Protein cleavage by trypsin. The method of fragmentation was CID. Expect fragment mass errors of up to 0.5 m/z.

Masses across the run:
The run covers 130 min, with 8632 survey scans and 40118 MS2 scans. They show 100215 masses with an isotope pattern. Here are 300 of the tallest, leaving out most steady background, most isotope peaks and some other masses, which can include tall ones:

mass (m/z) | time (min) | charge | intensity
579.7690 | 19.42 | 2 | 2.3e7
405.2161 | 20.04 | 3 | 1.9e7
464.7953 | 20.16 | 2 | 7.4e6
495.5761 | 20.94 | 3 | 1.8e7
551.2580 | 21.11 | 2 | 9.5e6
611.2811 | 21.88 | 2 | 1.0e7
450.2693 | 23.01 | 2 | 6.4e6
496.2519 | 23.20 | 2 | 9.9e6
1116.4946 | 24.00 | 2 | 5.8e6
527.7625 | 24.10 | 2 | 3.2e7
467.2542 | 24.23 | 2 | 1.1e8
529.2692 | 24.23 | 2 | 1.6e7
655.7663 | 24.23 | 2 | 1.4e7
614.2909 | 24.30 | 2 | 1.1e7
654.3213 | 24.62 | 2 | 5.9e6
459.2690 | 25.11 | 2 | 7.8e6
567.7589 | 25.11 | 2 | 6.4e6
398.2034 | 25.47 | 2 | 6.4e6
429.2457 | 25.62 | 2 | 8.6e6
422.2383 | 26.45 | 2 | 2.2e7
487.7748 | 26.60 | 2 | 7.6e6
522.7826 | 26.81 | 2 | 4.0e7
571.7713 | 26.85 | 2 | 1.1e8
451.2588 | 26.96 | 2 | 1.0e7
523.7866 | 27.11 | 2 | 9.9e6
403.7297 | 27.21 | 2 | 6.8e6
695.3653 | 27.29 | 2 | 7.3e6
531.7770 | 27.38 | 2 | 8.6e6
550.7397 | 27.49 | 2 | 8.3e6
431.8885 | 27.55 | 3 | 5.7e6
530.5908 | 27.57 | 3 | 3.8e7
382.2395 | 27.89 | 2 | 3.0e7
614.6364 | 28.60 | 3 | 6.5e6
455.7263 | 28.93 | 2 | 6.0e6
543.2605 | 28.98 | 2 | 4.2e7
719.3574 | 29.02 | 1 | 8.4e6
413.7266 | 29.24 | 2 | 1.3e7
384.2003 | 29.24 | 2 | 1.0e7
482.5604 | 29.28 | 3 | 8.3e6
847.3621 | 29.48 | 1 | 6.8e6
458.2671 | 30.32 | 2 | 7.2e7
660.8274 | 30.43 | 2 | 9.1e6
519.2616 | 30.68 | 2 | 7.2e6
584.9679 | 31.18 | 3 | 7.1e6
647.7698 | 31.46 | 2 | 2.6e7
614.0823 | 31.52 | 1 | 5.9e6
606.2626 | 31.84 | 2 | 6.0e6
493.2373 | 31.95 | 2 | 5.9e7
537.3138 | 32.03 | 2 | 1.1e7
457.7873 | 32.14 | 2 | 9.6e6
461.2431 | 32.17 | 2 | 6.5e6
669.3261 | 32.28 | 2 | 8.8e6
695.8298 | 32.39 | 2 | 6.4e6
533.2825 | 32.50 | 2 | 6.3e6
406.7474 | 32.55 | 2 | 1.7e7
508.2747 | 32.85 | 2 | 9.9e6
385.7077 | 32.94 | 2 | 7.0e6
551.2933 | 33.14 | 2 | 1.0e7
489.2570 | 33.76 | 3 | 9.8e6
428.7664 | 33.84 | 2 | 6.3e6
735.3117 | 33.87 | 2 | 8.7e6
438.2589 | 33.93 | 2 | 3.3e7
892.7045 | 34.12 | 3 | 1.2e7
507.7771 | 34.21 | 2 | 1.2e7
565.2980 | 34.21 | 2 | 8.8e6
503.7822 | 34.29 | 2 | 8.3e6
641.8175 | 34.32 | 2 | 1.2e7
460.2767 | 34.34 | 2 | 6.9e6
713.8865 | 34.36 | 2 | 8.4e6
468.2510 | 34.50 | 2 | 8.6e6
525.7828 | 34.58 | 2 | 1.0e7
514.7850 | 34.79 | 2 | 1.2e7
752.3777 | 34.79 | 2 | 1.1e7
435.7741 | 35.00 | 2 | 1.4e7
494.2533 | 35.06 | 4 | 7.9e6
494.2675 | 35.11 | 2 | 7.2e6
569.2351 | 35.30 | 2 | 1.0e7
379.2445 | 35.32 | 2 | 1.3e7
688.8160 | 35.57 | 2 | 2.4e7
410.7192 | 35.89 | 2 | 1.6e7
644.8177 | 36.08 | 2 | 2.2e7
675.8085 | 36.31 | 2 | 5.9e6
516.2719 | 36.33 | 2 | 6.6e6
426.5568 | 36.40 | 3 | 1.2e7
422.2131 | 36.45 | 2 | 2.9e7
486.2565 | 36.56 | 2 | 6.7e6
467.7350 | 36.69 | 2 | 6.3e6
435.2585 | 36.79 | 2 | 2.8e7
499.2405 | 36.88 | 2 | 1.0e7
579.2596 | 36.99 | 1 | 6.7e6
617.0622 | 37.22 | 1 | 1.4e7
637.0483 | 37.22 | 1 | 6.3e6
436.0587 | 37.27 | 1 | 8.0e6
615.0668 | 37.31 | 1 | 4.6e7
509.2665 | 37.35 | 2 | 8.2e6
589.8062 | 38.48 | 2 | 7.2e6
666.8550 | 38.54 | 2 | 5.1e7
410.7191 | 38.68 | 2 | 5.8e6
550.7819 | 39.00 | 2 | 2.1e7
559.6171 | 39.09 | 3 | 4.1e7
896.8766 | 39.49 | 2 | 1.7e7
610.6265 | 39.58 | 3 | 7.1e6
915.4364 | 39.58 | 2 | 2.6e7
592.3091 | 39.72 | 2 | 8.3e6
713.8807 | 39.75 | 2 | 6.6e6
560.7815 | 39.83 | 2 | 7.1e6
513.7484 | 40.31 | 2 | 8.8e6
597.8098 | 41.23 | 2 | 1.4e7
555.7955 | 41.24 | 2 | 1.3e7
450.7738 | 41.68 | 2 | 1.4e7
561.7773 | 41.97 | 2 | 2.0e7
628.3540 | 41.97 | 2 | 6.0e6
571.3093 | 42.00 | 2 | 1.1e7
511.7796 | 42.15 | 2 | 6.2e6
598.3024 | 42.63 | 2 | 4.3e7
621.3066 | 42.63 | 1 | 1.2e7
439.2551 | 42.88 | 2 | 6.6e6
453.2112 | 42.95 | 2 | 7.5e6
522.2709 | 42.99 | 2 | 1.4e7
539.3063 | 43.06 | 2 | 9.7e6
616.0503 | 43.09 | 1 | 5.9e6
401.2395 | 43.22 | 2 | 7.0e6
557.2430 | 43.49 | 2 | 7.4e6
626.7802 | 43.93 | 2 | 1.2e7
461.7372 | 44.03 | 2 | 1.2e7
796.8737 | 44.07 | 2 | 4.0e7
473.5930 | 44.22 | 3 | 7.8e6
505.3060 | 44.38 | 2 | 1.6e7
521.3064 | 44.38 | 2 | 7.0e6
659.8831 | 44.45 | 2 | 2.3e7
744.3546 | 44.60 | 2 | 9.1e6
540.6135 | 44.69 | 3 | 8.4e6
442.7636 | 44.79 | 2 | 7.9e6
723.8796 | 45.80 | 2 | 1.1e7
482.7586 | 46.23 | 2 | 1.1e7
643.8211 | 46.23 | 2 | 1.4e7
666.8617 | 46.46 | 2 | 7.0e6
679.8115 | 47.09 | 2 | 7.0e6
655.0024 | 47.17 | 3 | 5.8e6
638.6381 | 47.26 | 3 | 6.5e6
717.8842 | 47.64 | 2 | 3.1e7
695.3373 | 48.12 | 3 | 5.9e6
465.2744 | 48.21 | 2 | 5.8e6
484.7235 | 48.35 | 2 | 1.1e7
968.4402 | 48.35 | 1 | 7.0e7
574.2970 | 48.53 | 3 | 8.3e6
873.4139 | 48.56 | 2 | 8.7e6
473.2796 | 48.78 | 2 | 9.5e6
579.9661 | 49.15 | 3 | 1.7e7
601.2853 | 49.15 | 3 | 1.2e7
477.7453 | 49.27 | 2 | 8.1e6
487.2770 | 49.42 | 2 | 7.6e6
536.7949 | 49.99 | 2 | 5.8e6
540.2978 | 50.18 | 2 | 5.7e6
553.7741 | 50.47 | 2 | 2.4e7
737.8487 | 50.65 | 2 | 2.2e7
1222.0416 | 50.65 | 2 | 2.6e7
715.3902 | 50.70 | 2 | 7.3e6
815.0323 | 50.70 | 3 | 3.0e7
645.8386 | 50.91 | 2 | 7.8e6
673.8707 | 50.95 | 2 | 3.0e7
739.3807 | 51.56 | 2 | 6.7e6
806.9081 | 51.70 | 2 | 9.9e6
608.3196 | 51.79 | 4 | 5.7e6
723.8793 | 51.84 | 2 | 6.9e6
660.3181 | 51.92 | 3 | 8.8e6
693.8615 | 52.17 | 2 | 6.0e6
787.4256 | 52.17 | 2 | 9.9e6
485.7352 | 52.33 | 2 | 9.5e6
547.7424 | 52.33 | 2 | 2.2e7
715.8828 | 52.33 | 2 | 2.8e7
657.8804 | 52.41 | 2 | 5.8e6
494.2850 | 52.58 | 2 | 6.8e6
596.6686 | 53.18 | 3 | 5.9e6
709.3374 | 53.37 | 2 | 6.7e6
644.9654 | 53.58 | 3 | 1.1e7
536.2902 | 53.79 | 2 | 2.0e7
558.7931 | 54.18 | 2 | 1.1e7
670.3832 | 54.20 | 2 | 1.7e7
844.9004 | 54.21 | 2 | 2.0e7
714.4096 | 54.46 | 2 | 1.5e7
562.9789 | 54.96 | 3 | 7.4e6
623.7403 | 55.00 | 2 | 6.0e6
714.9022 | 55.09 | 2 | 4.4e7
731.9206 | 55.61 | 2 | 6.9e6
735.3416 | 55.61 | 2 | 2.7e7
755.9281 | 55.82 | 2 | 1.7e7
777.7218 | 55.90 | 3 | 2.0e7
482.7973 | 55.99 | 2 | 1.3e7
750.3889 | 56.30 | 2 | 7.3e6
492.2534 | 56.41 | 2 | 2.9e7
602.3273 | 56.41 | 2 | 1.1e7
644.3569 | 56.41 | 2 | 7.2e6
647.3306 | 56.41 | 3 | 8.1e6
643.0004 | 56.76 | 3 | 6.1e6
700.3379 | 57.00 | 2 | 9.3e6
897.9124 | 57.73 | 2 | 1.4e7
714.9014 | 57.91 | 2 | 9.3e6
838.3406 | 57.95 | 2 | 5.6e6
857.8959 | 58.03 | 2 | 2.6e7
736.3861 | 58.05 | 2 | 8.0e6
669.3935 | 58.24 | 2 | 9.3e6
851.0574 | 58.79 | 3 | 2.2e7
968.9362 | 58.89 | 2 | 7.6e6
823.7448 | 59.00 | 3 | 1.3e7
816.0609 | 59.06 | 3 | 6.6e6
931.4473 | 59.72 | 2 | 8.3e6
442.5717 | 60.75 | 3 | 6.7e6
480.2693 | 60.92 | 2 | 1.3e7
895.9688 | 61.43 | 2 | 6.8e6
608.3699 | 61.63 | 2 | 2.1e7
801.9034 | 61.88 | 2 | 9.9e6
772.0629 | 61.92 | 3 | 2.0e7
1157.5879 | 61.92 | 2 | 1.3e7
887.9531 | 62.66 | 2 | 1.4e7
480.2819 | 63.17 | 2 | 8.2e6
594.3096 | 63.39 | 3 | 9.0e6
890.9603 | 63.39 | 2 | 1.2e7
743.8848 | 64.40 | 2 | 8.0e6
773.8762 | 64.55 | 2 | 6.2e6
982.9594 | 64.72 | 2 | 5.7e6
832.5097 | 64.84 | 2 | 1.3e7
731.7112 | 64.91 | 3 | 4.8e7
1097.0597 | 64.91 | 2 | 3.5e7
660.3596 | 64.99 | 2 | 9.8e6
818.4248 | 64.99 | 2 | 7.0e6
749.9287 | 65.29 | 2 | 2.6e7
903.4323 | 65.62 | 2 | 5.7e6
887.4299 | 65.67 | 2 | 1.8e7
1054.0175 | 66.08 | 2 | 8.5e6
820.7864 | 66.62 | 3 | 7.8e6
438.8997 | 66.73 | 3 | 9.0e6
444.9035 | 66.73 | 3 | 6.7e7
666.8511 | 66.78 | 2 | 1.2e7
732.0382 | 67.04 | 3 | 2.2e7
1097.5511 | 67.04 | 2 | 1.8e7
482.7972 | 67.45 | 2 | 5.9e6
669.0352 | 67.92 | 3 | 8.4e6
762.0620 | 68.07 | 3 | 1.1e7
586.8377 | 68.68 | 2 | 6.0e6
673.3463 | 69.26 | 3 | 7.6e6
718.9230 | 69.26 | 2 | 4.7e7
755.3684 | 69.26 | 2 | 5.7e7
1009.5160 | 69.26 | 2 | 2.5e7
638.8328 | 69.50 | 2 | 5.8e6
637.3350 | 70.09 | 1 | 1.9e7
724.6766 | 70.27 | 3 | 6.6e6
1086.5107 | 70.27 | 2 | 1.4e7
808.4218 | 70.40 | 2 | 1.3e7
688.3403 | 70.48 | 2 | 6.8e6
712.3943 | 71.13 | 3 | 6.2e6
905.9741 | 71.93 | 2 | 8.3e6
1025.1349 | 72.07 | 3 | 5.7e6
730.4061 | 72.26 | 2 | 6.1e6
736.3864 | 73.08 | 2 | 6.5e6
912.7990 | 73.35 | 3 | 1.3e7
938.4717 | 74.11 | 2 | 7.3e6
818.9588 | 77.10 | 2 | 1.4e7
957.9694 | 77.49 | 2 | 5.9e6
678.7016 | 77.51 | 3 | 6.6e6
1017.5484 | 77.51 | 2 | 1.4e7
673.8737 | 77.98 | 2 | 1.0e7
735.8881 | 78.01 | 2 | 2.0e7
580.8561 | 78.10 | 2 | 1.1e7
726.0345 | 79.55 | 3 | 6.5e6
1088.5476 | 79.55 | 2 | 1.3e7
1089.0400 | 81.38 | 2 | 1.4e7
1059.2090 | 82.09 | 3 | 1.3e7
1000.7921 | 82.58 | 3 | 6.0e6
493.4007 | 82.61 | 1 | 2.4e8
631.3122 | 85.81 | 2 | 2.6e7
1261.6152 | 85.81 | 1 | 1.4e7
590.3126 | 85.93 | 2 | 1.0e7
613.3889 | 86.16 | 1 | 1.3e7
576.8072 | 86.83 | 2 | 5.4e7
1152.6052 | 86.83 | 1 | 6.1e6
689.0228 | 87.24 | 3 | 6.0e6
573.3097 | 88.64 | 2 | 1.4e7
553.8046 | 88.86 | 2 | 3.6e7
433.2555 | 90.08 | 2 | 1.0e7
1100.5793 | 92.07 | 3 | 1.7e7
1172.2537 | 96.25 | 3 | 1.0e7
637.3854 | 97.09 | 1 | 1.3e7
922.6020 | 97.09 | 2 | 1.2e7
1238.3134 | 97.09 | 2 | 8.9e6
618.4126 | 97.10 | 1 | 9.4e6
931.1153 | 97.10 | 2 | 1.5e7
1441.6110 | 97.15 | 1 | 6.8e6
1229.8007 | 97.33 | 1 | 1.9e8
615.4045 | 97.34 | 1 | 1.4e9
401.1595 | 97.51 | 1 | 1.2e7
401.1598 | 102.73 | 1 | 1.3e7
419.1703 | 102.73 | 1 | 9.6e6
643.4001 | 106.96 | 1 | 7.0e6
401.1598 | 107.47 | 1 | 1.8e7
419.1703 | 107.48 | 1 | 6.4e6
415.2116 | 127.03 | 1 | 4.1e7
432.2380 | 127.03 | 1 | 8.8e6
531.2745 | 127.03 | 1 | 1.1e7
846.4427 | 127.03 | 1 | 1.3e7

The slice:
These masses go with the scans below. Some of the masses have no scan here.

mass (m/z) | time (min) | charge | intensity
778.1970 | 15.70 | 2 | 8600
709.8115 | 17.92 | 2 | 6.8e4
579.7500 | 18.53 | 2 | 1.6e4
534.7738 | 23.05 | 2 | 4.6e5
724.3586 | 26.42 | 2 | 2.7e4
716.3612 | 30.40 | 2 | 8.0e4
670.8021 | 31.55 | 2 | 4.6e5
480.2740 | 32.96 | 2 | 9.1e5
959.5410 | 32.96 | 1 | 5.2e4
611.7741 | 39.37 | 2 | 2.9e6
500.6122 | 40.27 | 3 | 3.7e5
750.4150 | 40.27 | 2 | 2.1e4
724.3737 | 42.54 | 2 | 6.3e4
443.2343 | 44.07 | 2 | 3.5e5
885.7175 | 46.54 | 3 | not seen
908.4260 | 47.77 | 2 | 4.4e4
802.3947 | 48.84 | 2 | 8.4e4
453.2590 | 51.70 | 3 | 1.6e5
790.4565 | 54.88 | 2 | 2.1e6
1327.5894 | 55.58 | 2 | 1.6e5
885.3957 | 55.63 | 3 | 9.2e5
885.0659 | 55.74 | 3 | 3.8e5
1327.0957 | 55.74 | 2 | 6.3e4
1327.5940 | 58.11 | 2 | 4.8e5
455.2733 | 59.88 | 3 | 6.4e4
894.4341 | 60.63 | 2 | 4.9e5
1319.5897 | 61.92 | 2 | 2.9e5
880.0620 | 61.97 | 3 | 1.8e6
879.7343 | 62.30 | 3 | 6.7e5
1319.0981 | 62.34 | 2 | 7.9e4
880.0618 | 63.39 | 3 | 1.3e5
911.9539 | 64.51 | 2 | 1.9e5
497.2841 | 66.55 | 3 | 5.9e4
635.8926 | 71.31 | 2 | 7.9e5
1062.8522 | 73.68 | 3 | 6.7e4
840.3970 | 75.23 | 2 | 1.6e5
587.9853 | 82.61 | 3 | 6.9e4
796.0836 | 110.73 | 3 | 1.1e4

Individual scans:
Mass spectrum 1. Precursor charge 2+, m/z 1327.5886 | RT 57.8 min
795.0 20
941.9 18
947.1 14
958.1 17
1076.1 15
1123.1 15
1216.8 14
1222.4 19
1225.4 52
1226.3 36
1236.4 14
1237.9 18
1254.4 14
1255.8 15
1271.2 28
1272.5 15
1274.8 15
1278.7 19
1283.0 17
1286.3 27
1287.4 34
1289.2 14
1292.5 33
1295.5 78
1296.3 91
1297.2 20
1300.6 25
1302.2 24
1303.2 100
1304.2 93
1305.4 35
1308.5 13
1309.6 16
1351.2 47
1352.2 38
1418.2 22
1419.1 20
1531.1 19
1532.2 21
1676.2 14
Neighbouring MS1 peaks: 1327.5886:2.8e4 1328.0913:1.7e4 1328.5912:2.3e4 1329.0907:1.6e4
What each peak is: no ion series assigned
Top hit: not identified

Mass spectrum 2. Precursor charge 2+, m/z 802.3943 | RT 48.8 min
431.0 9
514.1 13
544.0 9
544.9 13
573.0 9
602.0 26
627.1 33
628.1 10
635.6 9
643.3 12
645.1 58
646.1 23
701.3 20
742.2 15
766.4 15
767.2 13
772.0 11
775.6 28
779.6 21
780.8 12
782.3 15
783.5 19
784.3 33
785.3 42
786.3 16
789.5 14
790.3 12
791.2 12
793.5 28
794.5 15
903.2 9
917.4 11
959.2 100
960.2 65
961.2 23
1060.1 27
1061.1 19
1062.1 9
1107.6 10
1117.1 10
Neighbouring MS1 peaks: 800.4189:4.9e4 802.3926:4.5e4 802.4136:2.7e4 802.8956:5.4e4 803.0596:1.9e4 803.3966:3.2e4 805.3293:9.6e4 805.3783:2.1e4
What each peak is: 573.0 = y5; 959.2 = y9; 701.3 = y13++; 431.0 = b4; 544.0 = b5 +L; 645.1 = b6 +T; 742.2 = b7 +P; 627.1 = b6-H2O; 793.5 = precursor-H2O++; 628.1 = b6-H2O isotope; 646.1 = b6 isotope; 960.2 = y9 isotope
Top hit: SDLDLTPSSDGEVIR
Probability: 85%
Other candidates: another sequence or form, 15%

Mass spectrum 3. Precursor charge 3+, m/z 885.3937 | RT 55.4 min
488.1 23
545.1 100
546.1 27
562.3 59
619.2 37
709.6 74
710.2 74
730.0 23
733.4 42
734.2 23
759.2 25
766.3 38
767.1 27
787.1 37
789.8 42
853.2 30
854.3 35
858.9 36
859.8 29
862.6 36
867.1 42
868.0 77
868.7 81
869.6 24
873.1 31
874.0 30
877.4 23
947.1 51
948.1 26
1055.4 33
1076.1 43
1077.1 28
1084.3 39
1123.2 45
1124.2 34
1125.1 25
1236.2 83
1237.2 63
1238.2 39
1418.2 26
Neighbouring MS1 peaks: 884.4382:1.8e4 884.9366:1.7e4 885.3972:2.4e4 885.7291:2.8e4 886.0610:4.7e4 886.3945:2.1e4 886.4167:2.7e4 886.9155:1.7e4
What each peak is: 545.1 = y5; 730.0 = y7 +GQ; 787.1 = y8 +G; 947.1 = y9 +C(+57.02); 1076.1 = y10 +E; 1418.2 = y14; 710.2 = y14++; 766.3 = y15++ +I; 1123.2 = b10; 1236.2 = b11 +I; 733.4 = b14++ +N(+0.98)GG; 789.8 = b15++ +L; 854.3 = b16++ +E; 1055.4 = b20++; 488.1 = y4 or b5; 1084.3 = y20++ or b21++; 546.1 = y5 isotope; 948.1 = y9 isotope; 1077.1 = y10 isotope; 1124.2 = b10 isotope; 1237.2 = b11 isotope
Top hit: LPGYGM(+15.99)C(+57.02)TNIIN(+0.98)GGLEC(+57.02)GGQGPDTR
Probability: 75%
Other candidates: another sequence or form, 25%

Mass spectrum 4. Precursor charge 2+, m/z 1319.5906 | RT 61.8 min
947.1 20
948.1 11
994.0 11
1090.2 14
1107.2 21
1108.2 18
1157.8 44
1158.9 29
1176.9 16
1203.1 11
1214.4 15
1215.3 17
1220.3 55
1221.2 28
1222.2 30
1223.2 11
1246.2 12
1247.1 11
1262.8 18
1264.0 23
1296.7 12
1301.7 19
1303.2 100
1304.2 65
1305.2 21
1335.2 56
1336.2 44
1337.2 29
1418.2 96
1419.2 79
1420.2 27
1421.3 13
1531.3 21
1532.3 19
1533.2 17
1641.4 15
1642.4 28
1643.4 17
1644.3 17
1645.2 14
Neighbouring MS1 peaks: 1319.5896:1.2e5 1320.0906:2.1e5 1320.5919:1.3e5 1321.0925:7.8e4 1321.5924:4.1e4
What each peak is: 947.1 = y9; 1246.2 = y12 +GLE; 1303.2 = y13 +G; 1418.2 = y14 +N(+0.98); 1531.3 = y15 +I; 1214.4 = y23++; 1262.8 = y24++ +P; 994.0 = b9; 1107.2 = b10 +I; 1220.3 = b11 +I; 1335.2 = b12 +N(+0.98); 1090.2 = b10-NH3; 1203.1 = b11-NH3; 948.1 = y9 isotope; 1108.2 = b10 isotope; 1221.2 = b11 isotope; 1247.1 = y12 isotope; 1304.2 = y13 isotope; 1336.2 = b12 isotope; 1419.2 = y14 isotope; 1532.3 = y15 isotope
Top hit: LPGYGMC(+57.02)TNIIN(+0.98)GGLEC(+57.02)GGQGPDTR
Probability: 60%
Other candidates: another sequence or form, 40%

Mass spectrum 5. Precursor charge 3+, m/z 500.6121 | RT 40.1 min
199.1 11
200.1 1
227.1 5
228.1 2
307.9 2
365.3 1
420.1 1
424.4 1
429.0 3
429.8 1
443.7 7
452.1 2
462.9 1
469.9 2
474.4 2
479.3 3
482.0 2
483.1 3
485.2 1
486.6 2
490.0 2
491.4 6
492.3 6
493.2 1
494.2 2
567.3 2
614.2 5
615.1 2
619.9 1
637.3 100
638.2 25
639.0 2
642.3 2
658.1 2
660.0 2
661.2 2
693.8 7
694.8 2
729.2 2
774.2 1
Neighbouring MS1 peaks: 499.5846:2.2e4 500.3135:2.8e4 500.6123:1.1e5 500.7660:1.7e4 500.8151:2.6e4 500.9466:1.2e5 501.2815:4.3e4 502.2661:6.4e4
What each peak is: 614.2 = y5; 729.2 = y6 +D; 637.3 = y11++; 693.8 = y12++ +I; 227.1 = b2 +LI; 443.7 = b8++; 492.3 = b9++ +P; 483.1 = b9-H2O++; 199.1 = a2; 615.1 = y5 isotope
Top hit: LIGRPFSDPELQK
Probability: 99%
Other candidates: none

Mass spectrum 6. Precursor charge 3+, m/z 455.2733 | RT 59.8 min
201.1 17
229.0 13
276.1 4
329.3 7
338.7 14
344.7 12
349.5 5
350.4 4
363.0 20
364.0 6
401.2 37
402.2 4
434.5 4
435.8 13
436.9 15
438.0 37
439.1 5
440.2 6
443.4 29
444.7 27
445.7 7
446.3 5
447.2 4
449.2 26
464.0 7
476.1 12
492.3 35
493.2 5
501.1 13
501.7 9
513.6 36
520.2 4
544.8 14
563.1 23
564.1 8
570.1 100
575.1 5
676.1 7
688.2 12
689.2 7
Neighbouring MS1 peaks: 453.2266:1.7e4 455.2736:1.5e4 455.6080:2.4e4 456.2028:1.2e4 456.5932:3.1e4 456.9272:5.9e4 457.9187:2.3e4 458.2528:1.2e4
What each peak is: 276.1 = y2 +TR; 363.0 = y3 +S; 476.1 = y4 +L; 563.1 = y5 +S; 676.1 = y6 +L; 338.7 = y6++; 575.1 = b6; 688.2 = b7 +I; 344.7 = b7++; 401.2 = b8++ +L; 444.7 = b9++ +S; 501.1 = b10++ +L; 544.8 = b11++ +S; 435.8 = b9-H2O++; 492.3 = b10-H2O++; 449.2 = precursor-H2O+++; 364.0 = y3 isotope; 564.1 = y5 isotope
Top hit: HGILPGILSLSTR
Probability: 99%
Other candidates: none

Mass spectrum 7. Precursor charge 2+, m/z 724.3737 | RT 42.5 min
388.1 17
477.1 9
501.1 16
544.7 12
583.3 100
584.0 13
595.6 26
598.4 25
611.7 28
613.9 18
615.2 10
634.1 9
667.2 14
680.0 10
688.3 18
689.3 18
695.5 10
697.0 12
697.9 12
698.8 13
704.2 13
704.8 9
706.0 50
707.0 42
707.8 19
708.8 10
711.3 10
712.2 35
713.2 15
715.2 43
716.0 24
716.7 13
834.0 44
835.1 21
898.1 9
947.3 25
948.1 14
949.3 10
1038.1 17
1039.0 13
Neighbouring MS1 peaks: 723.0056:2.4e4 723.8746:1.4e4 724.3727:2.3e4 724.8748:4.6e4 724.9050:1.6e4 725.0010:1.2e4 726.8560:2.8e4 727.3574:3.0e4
What each peak is: 477.1 = y4; 706.0 = y6 +TQ; 834.0 = y7 +Q; 947.3 = y8 +I; 388.1 = b3 +C(+57.02)IN; 501.1 = b4 +I; 613.9 = b5 +I; 715.2 = precursor-H2O++; 835.1 = y7 isotope; 948.1 = y8 isotope
Top hit: C(+57.02)INIIQTQQMAK
Probability: 75%
Other candidates: another sequence or form, 25%

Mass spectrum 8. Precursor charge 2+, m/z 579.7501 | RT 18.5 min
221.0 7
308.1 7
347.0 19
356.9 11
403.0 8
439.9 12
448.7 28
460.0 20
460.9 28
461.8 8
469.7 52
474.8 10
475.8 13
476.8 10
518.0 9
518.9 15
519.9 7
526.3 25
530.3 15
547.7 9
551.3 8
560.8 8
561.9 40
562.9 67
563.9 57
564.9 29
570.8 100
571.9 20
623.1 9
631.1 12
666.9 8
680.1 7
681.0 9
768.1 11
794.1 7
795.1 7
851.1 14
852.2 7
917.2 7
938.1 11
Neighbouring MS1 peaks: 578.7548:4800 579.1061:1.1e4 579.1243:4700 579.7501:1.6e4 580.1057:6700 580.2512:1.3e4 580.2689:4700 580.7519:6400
What each peak is: 403.0 = y4; 460.0 = y5 +G; 623.1 = y6 +Y; 680.1 = y7 +G; 308.1 = b3 +YSG; 347.0 = b4-H2O; 570.8 = precursor-H2O++
Top hit: YSGGGGGYGGGNR
Probability: 95%
Other candidates: none

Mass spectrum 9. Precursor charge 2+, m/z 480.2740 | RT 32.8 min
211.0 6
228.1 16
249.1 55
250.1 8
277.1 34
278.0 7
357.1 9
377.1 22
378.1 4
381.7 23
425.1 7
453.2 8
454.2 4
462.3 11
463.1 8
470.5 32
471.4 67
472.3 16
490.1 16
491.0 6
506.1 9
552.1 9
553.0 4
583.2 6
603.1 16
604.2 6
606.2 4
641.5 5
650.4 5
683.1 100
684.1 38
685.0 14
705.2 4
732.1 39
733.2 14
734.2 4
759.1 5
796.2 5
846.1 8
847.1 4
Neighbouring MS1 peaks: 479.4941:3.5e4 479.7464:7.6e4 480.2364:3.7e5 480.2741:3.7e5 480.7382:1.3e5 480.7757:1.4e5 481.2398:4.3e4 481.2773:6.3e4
What each peak is: 377.1 = y3 +TEK; 490.1 = y4 +L; 603.1 = y5 +L; 732.1 = y6 +E; 846.1 = y7 +N; 228.1 = b2 +LN; 357.1 = b3 +E; 583.2 = b5 +LL; 211.0 = b2-NH3; 453.2 = b4-NH3; 796.2 = b7-NH3; 471.4 = precursor-H2O++; 378.1 = y3 isotope; 491.0 = y4 isotope; 604.2 = y5 isotope; 733.2 = y6 isotope; 847.1 = y7 isotope
Top hit: LNELLTEK
Probability: 99%
Other candidates: none

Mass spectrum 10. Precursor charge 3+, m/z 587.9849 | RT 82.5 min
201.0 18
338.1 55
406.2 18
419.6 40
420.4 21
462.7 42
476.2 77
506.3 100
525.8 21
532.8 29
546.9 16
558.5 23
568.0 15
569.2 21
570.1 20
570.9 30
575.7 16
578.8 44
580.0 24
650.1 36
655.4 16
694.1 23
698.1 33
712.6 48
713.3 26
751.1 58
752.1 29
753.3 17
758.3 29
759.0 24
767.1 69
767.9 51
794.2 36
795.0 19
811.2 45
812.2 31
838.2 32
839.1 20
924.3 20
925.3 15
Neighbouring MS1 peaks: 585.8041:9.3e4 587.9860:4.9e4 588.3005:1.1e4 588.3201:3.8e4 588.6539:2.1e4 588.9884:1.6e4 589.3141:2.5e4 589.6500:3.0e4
What each peak is: 338.1 = y2 +YR; 694.1 = y5 +DQL; 751.1 = y6 +G; 838.2 = y7 +S; 419.6 = y7++; 476.2 = y8++ +L; 532.8 = y9++ +I; 767.1 = y13++; 698.1 = b6; 811.2 = b7 +I; 406.2 = b7++; 924.3 = b8 +L; 462.7 = b8++; 506.3 = b9++ +S; 712.6 = b13++; 794.2 = b14++ +Y; 758.3 = y13-H2O++; 568.0 = b5-NH3; 525.8 = b10-H2O++; 201.0 = a2; 752.1 = y6 isotope; 839.1 = y7 isotope; 925.3 = b8 isotope
Top hit: DIENILILSGDQLYR
Probability: 99%
Other candidates: none

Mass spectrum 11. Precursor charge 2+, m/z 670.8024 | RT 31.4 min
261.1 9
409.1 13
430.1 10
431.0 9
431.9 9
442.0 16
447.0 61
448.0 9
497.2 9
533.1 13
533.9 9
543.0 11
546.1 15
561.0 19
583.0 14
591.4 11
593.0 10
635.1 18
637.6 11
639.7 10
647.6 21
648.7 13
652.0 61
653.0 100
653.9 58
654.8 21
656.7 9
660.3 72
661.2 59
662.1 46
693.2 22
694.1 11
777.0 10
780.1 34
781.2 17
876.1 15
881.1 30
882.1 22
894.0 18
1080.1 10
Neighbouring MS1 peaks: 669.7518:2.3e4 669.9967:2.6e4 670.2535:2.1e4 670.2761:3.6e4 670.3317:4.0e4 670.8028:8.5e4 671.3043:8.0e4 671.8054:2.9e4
What each peak is: 447.0 = y4; 546.1 = y5 +V; 693.2 = y6 +F; 780.1 = y7 +S; 561.0 = b6; 442.0 = b5-H2O; 543.0 = b6-H2O; 876.1 = b9-H2O; 431.9 = a5 or y8-H2O++; 448.0 = y4 isotope; 694.1 = y6 isotope; 781.2 = y7 isotope
Top hit: SADDATSFVGENK
Probability: 99%
Other candidates: none

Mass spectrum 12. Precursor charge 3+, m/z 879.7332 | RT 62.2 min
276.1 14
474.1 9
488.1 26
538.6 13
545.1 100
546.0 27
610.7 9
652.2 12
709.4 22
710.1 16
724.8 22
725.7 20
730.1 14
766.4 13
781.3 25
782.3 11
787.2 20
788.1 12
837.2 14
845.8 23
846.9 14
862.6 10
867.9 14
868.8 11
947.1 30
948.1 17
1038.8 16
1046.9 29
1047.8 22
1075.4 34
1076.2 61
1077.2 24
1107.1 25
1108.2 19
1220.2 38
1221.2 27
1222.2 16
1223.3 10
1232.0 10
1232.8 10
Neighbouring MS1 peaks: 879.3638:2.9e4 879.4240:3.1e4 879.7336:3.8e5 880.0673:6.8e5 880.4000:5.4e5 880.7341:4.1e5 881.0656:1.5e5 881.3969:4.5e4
What each peak is: 276.1 = y2 +TR; 545.1 = y5 +GPD; 730.1 = y7 +GQ; 787.2 = y8 +G; 947.1 = y9 +C(+57.02); 474.1 = y9++; 1076.2 = y10 +E; 538.6 = y10++; 652.2 = y13++ +GGL; 709.4 = y14++ +N; 1220.2 = b11; 610.7 = b11++; 724.8 = b14++ +NGG; 781.3 = b15++ +L; 845.8 = b16++ +E; 1046.9 = b20++; 1232.0 = b24++; 488.1 = y4 or b5; 1075.4 = y20++ or b21++; 546.0 = y5 isotope; 788.1 = y8 isotope; 948.1 = y9 isotope; 1077.2 = y10 isotope; 1221.2 = b11 isotope
Top hit: LPGYGMC(+57.02)TNIINGGLEC(+57.02)GGQGPDTR
Probability: 90%
Other candidates: none

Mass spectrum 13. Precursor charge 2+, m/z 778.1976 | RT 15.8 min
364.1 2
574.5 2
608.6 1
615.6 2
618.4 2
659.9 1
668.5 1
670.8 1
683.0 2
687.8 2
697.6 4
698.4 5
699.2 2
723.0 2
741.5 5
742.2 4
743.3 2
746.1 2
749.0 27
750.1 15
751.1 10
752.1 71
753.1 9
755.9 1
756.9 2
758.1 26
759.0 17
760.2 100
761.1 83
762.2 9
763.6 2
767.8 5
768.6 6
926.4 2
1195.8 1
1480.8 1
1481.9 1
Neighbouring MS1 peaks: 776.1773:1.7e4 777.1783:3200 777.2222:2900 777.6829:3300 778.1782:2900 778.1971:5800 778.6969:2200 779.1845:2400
What each peak is: no ion series assigned
Top hit: not identified

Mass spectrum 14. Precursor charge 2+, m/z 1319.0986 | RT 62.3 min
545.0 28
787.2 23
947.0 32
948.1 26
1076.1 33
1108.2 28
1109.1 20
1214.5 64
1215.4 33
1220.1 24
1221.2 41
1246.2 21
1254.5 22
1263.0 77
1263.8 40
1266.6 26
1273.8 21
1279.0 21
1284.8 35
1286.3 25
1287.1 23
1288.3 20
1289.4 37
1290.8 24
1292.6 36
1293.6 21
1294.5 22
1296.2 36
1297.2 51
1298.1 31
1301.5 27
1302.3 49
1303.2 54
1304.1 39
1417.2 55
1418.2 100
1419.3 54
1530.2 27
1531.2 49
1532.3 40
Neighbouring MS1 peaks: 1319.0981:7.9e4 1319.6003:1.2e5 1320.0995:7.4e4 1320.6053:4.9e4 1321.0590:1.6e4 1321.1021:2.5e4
The same neutral mass as scan 12, in a different charge state and at about the same time. The peaks in common include that scan's b11, y5, y8, y9 and y10.
What each peak is: 545.0 = y5; 787.2 = y8 +GGQ; 947.0 = y9 +C(+57.02); 1076.1 = y10 +E; 1246.2 = y12 +GL; 1303.2 = y13 +G; 1417.2 = y14 +N; 1530.2 = y15 +I; 1220.1 = b11; 1286.3 = y13-NH3; 1287.1 = y13-NH3 isotope; 1304.1 = y13 isotope
Top hit: LPGYGMC(+57.02)TNIINGGLEC(+57.02)GGQGPDTR
Probability: 90%
Other candidates: none

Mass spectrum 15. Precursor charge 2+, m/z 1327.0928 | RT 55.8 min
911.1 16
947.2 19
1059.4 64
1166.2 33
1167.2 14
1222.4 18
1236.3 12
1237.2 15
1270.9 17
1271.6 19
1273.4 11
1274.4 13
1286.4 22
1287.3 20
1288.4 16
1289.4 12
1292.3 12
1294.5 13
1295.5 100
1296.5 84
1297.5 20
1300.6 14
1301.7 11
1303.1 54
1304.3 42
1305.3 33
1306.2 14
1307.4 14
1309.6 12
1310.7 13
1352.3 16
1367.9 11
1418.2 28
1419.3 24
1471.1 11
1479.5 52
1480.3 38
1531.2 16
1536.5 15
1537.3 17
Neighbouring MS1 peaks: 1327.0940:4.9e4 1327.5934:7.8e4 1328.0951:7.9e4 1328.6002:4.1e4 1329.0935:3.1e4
Relative to scan 14, this peptide measures about 15.99 Da heavier. Shared peaks include scan 14's y9 and y13. Shifted by that mass: that scan's b11 to 1236.3.
What each peak is: 947.2 = y9; 1303.1 = y13; 1236.3 = b11; 1286.4 = y13-NH3; 1287.3 = y13-NH3 isotope; 1304.3 = y13 isotope
Top hit: LPGYGM(+15.99)C(+57.02)TNIINGGLEC(+57.02)GGQGPDTR
Probability: 90%
Other candidates: none

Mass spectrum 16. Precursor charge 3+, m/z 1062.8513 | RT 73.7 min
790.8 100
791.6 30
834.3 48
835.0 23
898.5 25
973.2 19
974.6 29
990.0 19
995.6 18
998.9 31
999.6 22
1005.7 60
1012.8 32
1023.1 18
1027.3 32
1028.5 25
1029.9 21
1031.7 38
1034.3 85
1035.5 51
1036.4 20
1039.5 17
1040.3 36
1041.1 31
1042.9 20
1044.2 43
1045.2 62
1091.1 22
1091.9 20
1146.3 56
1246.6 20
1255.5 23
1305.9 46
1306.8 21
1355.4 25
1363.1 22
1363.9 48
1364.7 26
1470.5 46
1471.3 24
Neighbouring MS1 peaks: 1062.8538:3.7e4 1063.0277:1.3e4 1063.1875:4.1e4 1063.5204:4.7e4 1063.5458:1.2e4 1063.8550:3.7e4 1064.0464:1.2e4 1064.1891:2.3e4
What each peak is: 834.3 = y14++; 998.9 = y17++ +SLE; 1034.3 = y18++ +A; 1091.1 = y19++ +I; 1255.5 = y22++ +NNT; 1305.9 = y23++ +T; 1363.9 = y24++ +D; 1470.5 = y26++ +DV; 1029.9 = y27+++ +F; 990.0 = y17-H2O++; 1246.6 = y22-H2O++
Top hit: VFDVDTNNTIASLESPPSESWQLQFHPK
Probability: 90%
Other candidates: none

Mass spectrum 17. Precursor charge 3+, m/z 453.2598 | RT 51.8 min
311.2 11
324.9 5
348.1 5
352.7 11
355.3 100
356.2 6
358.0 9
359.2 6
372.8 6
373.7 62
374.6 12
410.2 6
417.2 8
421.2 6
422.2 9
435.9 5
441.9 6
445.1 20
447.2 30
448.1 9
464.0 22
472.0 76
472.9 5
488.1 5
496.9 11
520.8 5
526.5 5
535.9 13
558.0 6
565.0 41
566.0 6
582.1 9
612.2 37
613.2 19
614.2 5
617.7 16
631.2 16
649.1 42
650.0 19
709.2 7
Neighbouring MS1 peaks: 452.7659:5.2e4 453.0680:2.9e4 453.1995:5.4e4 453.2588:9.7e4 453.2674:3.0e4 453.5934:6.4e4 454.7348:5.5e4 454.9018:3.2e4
What each peak is: 612.2 = y6; 709.2 = y7 +P; 355.3 = y7++; 535.9 = b4; 649.1 = b5 +I; 373.7 = b6++ +P; 422.2 = b7++ +P; 472.0 = b8++ +V; 631.2 = b5-H2O; 447.2 = precursor-H2O+++; 613.2 = y6 isotope; 650.0 = b5 isotope
Top hit: WHPDIPPVVAVK
Probability: 60%
Other candidates: another sequence or form, 40%

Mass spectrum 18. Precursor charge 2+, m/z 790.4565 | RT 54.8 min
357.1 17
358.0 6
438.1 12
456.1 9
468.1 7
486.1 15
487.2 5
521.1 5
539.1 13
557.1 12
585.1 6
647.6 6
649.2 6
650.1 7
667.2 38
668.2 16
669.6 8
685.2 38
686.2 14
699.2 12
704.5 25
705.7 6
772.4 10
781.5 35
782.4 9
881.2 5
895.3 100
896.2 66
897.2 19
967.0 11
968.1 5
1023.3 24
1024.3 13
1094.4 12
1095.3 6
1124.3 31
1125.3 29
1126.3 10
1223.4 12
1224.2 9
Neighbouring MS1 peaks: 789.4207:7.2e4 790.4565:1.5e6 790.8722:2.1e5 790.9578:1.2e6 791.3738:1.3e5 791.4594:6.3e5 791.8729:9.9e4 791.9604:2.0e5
What each peak is: 357.1 = y3 +PIK; 486.1 = y4 +E; 585.1 = y5 +V; 699.2 = y6 +N; 895.3 = y8 +PV; 1023.3 = y9 +Q; 1124.3 = y10 +T; 647.6 = y12++ +GL; 704.5 = y13++ +L; 456.1 = b5; 557.1 = b6 +T; 685.2 = b7 +Q; 881.2 = b9 +PV; 1094.4 = b11 +NV; 1223.4 = b12 +E; 468.1 = y4-H2O; 438.1 = b5-H2O; 539.1 = b6-H2O; 667.2 = b7-H2O; 781.5 = precursor-H2O++; 358.0 = y3 isotope; 487.2 = y4 isotope; 686.2 = b7 isotope; 896.2 = y8 isotope; 1024.3 = y9 isotope; 1095.3 = b11 isotope; 1224.2 = b12 isotope
Top hit: ATLGLTQPVNVEPIK
Probability: 99%
Other candidates: none

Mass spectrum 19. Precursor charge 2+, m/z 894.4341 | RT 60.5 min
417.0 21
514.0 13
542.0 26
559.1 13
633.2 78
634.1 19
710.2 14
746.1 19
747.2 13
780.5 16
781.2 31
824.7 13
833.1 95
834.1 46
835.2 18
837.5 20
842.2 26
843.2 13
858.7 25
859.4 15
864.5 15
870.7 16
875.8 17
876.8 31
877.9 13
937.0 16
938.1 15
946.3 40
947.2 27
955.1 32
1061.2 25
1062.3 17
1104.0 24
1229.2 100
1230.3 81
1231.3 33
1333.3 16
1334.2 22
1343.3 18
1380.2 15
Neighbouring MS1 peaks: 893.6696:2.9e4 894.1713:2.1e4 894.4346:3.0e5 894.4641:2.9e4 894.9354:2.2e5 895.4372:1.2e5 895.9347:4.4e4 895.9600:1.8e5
What each peak is: 417.0 = y3 +LER; 633.2 = y5 +SE; 746.1 = y6 +I; 833.1 = y7 +S; 946.3 = y8 +L; 1061.2 = y9 +D; 1229.2 = y11 +PA; 1343.3 = y12 +N; 781.2 = y14++ +GC(+57.02); 837.5 = y15++ +I; 559.1 = b6; 842.2 = b9 +PAD; 955.1 = b10 +L; 542.0 = b6-NH3; 710.2 = b8-NH3; 937.0 = b10-H2O; 634.1 = y5 isotope; 834.1 = y7 isotope; 843.2 = b9 isotope; 947.2 = y8 isotope; 1062.3 = y9 isotope; 1230.3 = y11 isotope
Top hit: GGIGC(+57.02)NPADLSISELER
Probability: 99%
Other candidates: none

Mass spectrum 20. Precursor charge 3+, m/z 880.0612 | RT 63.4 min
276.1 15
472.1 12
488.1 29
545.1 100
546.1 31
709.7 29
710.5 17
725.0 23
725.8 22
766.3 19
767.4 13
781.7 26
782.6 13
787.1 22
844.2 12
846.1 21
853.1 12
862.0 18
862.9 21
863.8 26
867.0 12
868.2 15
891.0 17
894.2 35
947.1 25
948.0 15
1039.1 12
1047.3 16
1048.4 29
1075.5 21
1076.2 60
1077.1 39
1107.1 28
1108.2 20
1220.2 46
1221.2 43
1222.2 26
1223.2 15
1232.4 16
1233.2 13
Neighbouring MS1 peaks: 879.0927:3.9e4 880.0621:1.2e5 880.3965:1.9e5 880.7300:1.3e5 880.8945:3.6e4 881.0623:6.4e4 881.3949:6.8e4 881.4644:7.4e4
Against scan 14, this peptide measures about 0.98 Da heavier. The peaks in common include scan 14's b11, y5, y8, y9 and y10.
What each peak is: 276.1 = y2 +TR; 545.1 = y5 +GPD; 787.1 = y8 +GGQ; 947.1 = y9 +C(+57.02); 1076.2 = y10 +E; 709.7 = y14++; 766.3 = y15++ +I; 1220.2 = b11; 781.7 = b15++; 846.1 = b16++ +E; 1047.3 = b20++; 1232.4 = b24++; 488.1 = y4 or b5; 546.1 = y5 isotope; 948.0 = y9 isotope; 1077.1 = y10 isotope; 1221.2 = b11 isotope
Top hit: LPGYGMC(+57.02)TNIIN(+0.98)GGLEC(+57.02)GGQGPDTR
Probability: 80%
Other candidates: another sequence or form, 20%

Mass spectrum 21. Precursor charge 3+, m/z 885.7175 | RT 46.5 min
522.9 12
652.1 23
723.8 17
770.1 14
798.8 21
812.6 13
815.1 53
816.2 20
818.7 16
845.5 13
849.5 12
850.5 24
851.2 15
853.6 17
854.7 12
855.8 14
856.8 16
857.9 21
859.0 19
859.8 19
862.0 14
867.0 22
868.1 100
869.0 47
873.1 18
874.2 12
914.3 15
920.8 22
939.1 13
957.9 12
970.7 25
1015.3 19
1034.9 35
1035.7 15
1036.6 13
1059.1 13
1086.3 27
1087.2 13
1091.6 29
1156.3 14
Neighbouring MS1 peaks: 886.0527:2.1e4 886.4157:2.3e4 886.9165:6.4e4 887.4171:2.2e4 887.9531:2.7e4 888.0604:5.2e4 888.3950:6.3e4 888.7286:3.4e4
What each peak is: 798.8 = y14++; 920.8 = y16++ +ED; 970.7 = y17++ +V; 1034.9 = y18++ +E; 1091.6 = y19++ +I; 1156.3 = y20++ +E; 815.1 = b16++
Top hit: AMAAEIEVEDGPNDEGEM(+15.99)FM(+15.99)RPGK
Probability: 90%
Other candidates: none

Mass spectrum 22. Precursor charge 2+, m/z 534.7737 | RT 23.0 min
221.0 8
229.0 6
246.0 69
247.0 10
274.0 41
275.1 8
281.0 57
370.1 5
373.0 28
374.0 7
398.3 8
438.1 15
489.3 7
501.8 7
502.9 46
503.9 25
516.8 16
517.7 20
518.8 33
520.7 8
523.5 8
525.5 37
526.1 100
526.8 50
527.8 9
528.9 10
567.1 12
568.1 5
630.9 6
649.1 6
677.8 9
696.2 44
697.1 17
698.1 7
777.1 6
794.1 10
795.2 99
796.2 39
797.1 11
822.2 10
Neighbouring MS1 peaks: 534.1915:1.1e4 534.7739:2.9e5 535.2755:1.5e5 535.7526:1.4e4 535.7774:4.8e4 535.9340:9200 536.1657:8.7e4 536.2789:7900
What each peak is: no ion series assigned
Top hit: unknown

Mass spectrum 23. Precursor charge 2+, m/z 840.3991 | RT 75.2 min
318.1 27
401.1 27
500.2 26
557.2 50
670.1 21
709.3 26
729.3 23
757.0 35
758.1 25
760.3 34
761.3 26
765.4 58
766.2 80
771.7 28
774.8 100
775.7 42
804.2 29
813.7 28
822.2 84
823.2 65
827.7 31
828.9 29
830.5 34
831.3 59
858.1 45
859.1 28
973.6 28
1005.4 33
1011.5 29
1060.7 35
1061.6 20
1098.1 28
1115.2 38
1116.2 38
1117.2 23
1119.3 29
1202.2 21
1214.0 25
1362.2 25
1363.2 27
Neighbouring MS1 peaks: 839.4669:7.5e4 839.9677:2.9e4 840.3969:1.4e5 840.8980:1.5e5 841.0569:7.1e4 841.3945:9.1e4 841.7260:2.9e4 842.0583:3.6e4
What each peak is: 318.1 = y2 +WL; 765.4 = y6; 822.2 = y7 +G; 500.2 = b4; 858.1 = b8; 1115.2 = b11 +GSL; 1202.2 = b12 +S; 1362.2 = b13 +C(+57.02); 774.8 = b14++ +W; 804.2 = y7-H2O; 670.1 = b6-H2O; 831.3 = precursor-H2O++; 859.1 = b8 isotope; 1363.2 = b13 isotope
Top hit: SQFHTSGLGSLSC(+57.02)WL
Probability: 99%
Other candidates: none

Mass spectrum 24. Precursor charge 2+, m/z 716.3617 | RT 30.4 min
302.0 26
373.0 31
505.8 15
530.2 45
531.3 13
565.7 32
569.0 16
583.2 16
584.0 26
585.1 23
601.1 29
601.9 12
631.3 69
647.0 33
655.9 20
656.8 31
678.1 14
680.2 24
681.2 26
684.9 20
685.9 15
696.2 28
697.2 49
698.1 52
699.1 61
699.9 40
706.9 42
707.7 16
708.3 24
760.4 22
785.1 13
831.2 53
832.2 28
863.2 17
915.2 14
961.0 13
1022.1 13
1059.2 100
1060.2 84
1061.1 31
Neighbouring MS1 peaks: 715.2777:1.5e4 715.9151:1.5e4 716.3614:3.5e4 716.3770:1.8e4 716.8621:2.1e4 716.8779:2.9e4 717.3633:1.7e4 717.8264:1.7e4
What each peak is: 647.0 = y6; 863.2 = y8 +SE; 1059.2 = y10 +PV; 530.2 = y10++; 565.7 = y11++ +A; 631.3 = y12++ +M; 302.0 = b3 +AVM; 373.0 = b4 +A; 569.0 = b6 +PV; 785.1 = b8 +SE; 706.9 = precursor-H2O++; 1060.2 = y10 isotope
Top hit: AVMAPVSEPTSTNK
Probability: 99%
Other candidates: none

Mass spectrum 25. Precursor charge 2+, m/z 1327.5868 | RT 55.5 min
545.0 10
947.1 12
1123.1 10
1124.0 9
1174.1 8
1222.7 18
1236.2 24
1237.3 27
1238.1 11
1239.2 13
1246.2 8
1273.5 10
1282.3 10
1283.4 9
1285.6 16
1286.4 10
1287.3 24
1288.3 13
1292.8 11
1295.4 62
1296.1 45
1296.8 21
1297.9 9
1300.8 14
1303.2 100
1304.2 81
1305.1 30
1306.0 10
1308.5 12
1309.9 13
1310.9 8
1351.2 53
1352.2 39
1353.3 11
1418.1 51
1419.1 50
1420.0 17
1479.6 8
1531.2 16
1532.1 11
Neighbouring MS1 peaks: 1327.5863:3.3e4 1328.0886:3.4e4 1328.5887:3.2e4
What each peak is: 545.0 = y5; 947.1 = y9; 1246.2 = y12 +GLE; 1303.2 = y13 +G; 1418.1 = y14 +N(+0.98); 1531.2 = y15 +I; 1123.1 = b10; 1236.2 = b11 +I; 1351.2 = b12 +N(+0.98); 1124.0 = b10 isotope; 1304.2 = y13 isotope; 1352.2 = b12 isotope; 1419.1 = y14 isotope; 1532.1 = y15 isotope
Top hit: LPGYGM(+15.99)C(+57.02)TNIIN(+0.98)GGLEC(+57.02)GGQGPDTR
Probability: 50%
Other candidates: another sequence or form, 50%

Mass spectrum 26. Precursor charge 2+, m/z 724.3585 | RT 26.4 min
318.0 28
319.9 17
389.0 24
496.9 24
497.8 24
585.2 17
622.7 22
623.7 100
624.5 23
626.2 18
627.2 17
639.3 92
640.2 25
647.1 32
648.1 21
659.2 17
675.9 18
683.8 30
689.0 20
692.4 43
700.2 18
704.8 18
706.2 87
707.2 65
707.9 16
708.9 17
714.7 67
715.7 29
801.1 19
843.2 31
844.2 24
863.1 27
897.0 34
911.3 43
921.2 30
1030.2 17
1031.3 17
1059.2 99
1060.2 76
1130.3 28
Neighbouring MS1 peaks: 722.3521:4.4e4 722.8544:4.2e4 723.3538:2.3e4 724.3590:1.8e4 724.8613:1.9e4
Compared with scan 24, the neutral mass is about 15.99 Da heavier. Shared peaks include scan 24's y6, y8 and y10. Moved by the same mass, divided by the ion's charge: scan 24's b3 to 318.0, b4 to 389.0, b6 to 585.2, b8 to 801.1, y12++ to 639.3.
What each peak is: 647.1 = y6; 863.1 = y8 +SE; 1059.2 = y10 +PV; 1130.3 = y11 +A; 639.3 = y12++ +M(+15.99); 318.0 = b3 +AVM(+15.99); 389.0 = b4 +A; 585.2 = b6 +PV; 801.1 = b8 +SE; 1060.2 = y10 isotope
Top hit: AVM(+15.99)APVSEPTSTNK
Probability: 70%
Other candidates: another sequence or form, 30%

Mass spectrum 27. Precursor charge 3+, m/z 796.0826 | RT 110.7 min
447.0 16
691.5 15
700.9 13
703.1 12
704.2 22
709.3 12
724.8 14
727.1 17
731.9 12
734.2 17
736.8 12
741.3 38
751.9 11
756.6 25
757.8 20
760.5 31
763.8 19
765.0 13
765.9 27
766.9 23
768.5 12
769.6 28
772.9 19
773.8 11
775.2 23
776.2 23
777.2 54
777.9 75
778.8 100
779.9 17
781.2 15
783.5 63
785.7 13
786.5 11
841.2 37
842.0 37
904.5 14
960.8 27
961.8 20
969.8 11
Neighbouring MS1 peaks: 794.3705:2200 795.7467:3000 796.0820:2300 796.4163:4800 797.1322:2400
What each peak is: no ion series assigned
Top hit: no peptide assigned

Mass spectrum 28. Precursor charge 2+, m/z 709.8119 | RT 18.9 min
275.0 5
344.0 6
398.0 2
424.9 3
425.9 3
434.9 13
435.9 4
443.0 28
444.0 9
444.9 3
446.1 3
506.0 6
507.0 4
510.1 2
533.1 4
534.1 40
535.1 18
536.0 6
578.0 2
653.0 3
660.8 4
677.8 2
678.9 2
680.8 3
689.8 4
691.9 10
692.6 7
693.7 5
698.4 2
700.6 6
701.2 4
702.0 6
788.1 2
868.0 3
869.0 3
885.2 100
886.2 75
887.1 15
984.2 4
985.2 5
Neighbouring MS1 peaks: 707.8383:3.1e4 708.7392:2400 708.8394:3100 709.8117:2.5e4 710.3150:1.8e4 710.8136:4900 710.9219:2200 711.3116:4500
What each peak is: 446.1 = y4; 533.1 = y5 +S; 788.1 = y8 +PGT; 885.2 = y9 +P; 443.0 = y9++; 984.2 = y10 +V; 434.9 = b3 +C(+57.02)NC(+57.02); 534.1 = b4 +V; 506.0 = a4; 435.9 = b3 isotope; 535.1 = b4 isotope
Top hit: C(+57.02)NC(+57.02)VPPGTSGNQK
Probability: 99%
Other candidates: none

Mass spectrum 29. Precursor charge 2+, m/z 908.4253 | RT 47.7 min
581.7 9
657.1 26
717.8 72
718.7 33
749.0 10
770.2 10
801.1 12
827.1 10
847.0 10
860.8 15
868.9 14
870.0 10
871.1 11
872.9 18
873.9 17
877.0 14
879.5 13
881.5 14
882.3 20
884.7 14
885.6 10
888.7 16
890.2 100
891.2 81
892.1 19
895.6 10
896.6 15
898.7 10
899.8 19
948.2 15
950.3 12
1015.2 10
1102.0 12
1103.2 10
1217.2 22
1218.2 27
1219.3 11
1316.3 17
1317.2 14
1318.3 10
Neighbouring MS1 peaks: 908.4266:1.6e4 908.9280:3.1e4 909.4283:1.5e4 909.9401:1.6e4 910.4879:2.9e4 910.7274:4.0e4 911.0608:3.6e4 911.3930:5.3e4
What each peak is: 657.1 = y5; 770.2 = y6 +L; 871.1 = y7 +T; 1015.2 = y9 +GS; 1217.2 = y11 +DS; 1316.3 = y12 +V; 801.1 = b9; 1317.2 = y12 isotope
Top hit: GNGGTIVDSGSTLTFM(+15.99)DK
Probability: 90%
Other candidates: none

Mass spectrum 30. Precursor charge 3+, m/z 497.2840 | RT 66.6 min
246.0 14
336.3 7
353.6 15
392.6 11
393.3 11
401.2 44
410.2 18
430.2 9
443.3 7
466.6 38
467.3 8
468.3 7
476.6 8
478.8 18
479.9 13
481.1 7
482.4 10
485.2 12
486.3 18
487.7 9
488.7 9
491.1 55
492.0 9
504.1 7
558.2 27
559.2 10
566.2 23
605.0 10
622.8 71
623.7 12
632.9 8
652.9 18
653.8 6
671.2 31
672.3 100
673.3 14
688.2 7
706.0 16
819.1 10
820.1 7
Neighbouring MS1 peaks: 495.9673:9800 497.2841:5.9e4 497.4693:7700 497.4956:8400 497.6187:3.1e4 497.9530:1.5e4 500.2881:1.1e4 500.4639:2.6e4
What each peak is: 246.0 = y2 +VK; 430.2 = y4 +AL; 558.2 = y5 +Q; 671.2 = y6 +L; 336.3 = y6++; 392.6 = y7++ +L; 443.3 = y8++ +T; 605.0 = b5; 706.0 = b6 +T; 353.6 = b6++; 819.1 = b7 +L; 410.2 = b7++; 466.6 = b8++ +L; 566.2 = b10++ +QA; 622.8 = b11++ +L; 672.3 = b12++ +V; 688.2 = b6-H2O; 401.2 = b7-H2O++; 491.1 = precursor-H2O+++; 559.2 = y5 isotope
Top hit: RGEDFTLLQALVK
Probability: 99%
Other candidates: none

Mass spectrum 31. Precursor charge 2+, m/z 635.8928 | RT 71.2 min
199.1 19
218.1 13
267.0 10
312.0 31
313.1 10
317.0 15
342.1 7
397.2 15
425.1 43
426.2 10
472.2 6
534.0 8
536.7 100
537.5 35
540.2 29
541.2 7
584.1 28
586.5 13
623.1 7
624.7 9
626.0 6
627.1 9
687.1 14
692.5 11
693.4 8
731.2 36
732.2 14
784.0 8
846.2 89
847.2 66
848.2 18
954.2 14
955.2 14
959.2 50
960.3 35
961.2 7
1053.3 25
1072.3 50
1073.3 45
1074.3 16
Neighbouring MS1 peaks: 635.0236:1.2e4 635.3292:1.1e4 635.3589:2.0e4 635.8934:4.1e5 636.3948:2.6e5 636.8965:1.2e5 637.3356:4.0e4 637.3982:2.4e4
What each peak is: 218.1 = y2 +AK; 317.0 = y3 +V; 584.1 = y6 +PAV; 731.2 = y7 +F; 846.2 = y8 +D; 959.2 = y9 +L; 1072.3 = y10 +L; 536.7 = y10++; 586.5 = y11++ +V; 199.1 = b2 +VV; 312.0 = b3 +L; 425.1 = b4 +L; 540.2 = b5 +D; 687.1 = b6 +F; 954.2 = b9 +PAV; 1053.3 = b10 +V; 397.2 = a4; 426.2 = b4 isotope; 541.2 = b5 isotope; 732.2 = y7 isotope; 960.3 = y9 isotope
Top hit: VVLLDFPAVVAK
Probability: 99%
Other candidates: none

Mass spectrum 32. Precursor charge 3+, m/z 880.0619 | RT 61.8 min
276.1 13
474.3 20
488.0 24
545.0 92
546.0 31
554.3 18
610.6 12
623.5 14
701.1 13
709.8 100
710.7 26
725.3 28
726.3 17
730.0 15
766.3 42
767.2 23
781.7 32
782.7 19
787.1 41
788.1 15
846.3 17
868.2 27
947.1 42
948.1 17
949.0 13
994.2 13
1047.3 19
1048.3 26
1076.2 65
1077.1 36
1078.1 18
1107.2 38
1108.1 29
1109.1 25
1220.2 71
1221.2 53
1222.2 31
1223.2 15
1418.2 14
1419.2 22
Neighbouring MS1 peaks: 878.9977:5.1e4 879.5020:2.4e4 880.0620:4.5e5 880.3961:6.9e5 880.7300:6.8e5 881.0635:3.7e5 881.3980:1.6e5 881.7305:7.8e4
Relative to scan 14, this peptide measures about 0.98 Da heavier. Shared peaks include scan 14's b11, y5, y8, y9 and y10.
What each peak is: 276.1 = y2 +TR; 545.0 = y5 +GPD; 730.0 = y7 +GQ; 787.1 = y8 +G; 947.1 = y9 +C(+57.02); 474.3 = y9++; 1076.2 = y10 +E; 623.5 = y12++ +GL; 709.8 = y14++ +N(+0.98)G; 766.3 = y15++ +I; 994.2 = b9; 1107.2 = b10 +I; 554.3 = b10++; 1220.2 = b11 +I; 610.6 = b11++; 725.3 = b14++ +N(+0.98)GG; 781.7 = b15++ +L; 846.3 = b16++ +E; 1047.3 = b20++; 488.0 = y4 or b5; 701.1 = y14-NH3++ or y14-H2O++; 546.0 = y5 isotope; 788.1 = y8 isotope; 948.1 = y9 isotope; 1077.1 = y10 isotope; 1108.1 = b10 isotope; 1221.2 = b11 isotope
Top hit: LPGYGMC(+57.02)TNIIN(+0.98)GGLEC(+57.02)GGQGPDTR
Probability: 85%
Other candidates: another sequence or form, 15%

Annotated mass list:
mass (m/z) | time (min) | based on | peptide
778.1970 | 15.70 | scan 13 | unknown
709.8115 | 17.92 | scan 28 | C(+57.02)NC(+57.02)VPPGTSGNQK
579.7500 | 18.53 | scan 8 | YSGGGGGYGGGNR
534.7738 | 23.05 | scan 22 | unknown
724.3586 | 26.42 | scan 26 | AVM(+15.99)APVSEPTSTNK (uncertain)
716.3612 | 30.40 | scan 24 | AVMAPVSEPTSTNK
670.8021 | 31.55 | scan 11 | SADDATSFVGENK
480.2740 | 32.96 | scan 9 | LNELLTEK
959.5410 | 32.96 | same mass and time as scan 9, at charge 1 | LNELLTEK
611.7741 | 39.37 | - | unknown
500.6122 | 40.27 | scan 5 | LIGRPFSDPELQK
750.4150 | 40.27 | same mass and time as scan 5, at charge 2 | LIGRPFSDPELQK
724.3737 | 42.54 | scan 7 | C(+57.02)INIIQTQQMAK (uncertain)
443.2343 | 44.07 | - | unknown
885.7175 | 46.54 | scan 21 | AMAAEIEVEDGPNDEGEM(+15.99)FM(+15.99)RPGK
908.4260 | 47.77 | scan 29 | GNGGTIVDSGSTLTFM(+15.99)DK
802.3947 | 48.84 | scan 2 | SDLDLTPSSDGEVIR
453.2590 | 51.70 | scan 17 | WHPDIPPVVAVK (uncertain)
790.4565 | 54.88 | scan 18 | ATLGLTQPVNVEPIK
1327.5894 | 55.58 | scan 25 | LPGYGM(+15.99)C(+57.02)TNIIN(+0.98)GGLEC(+57.02)GGQGPDTR (only a guess)
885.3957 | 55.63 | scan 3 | LPGYGM(+15.99)C(+57.02)TNIIN(+0.98)GGLEC(+57.02)GGQGPDTR (uncertain)
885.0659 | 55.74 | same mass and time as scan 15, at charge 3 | LPGYGM(+15.99)C(+57.02)TNIINGGLEC(+57.02)GGQGPDTR
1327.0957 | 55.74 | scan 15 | LPGYGM(+15.99)C(+57.02)TNIINGGLEC(+57.02)GGQGPDTR
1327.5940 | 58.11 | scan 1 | unknown
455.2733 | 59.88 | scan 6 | HGILPGILSLSTR
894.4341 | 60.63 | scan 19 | GGIGC(+57.02)NPADLSISELER
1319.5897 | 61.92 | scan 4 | LPGYGMC(+57.02)TNIIN(+0.98)GGLEC(+57.02)GGQGPDTR (uncertain)
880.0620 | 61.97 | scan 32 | LPGYGMC(+57.02)TNIIN(+0.98)GGLEC(+57.02)GGQGPDTR
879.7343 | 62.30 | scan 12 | LPGYGMC(+57.02)TNIINGGLEC(+57.02)GGQGPDTR
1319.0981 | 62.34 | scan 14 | LPGYGMC(+57.02)TNIINGGLEC(+57.02)GGQGPDTR
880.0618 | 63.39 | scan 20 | LPGYGMC(+57.02)TNIIN(+0.98)GGLEC(+57.02)GGQGPDTR (uncertain)
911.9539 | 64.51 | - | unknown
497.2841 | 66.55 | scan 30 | RGEDFTLLQALVK
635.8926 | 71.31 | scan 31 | VVLLDFPAVVAK
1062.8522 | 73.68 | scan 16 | VFDVDTNNTIASLESPPSESWQLQFHPK
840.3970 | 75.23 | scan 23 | SQFHTSGLGSLSC(+57.02)WL
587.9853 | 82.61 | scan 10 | DIENILILSGDQLYR
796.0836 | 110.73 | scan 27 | unknown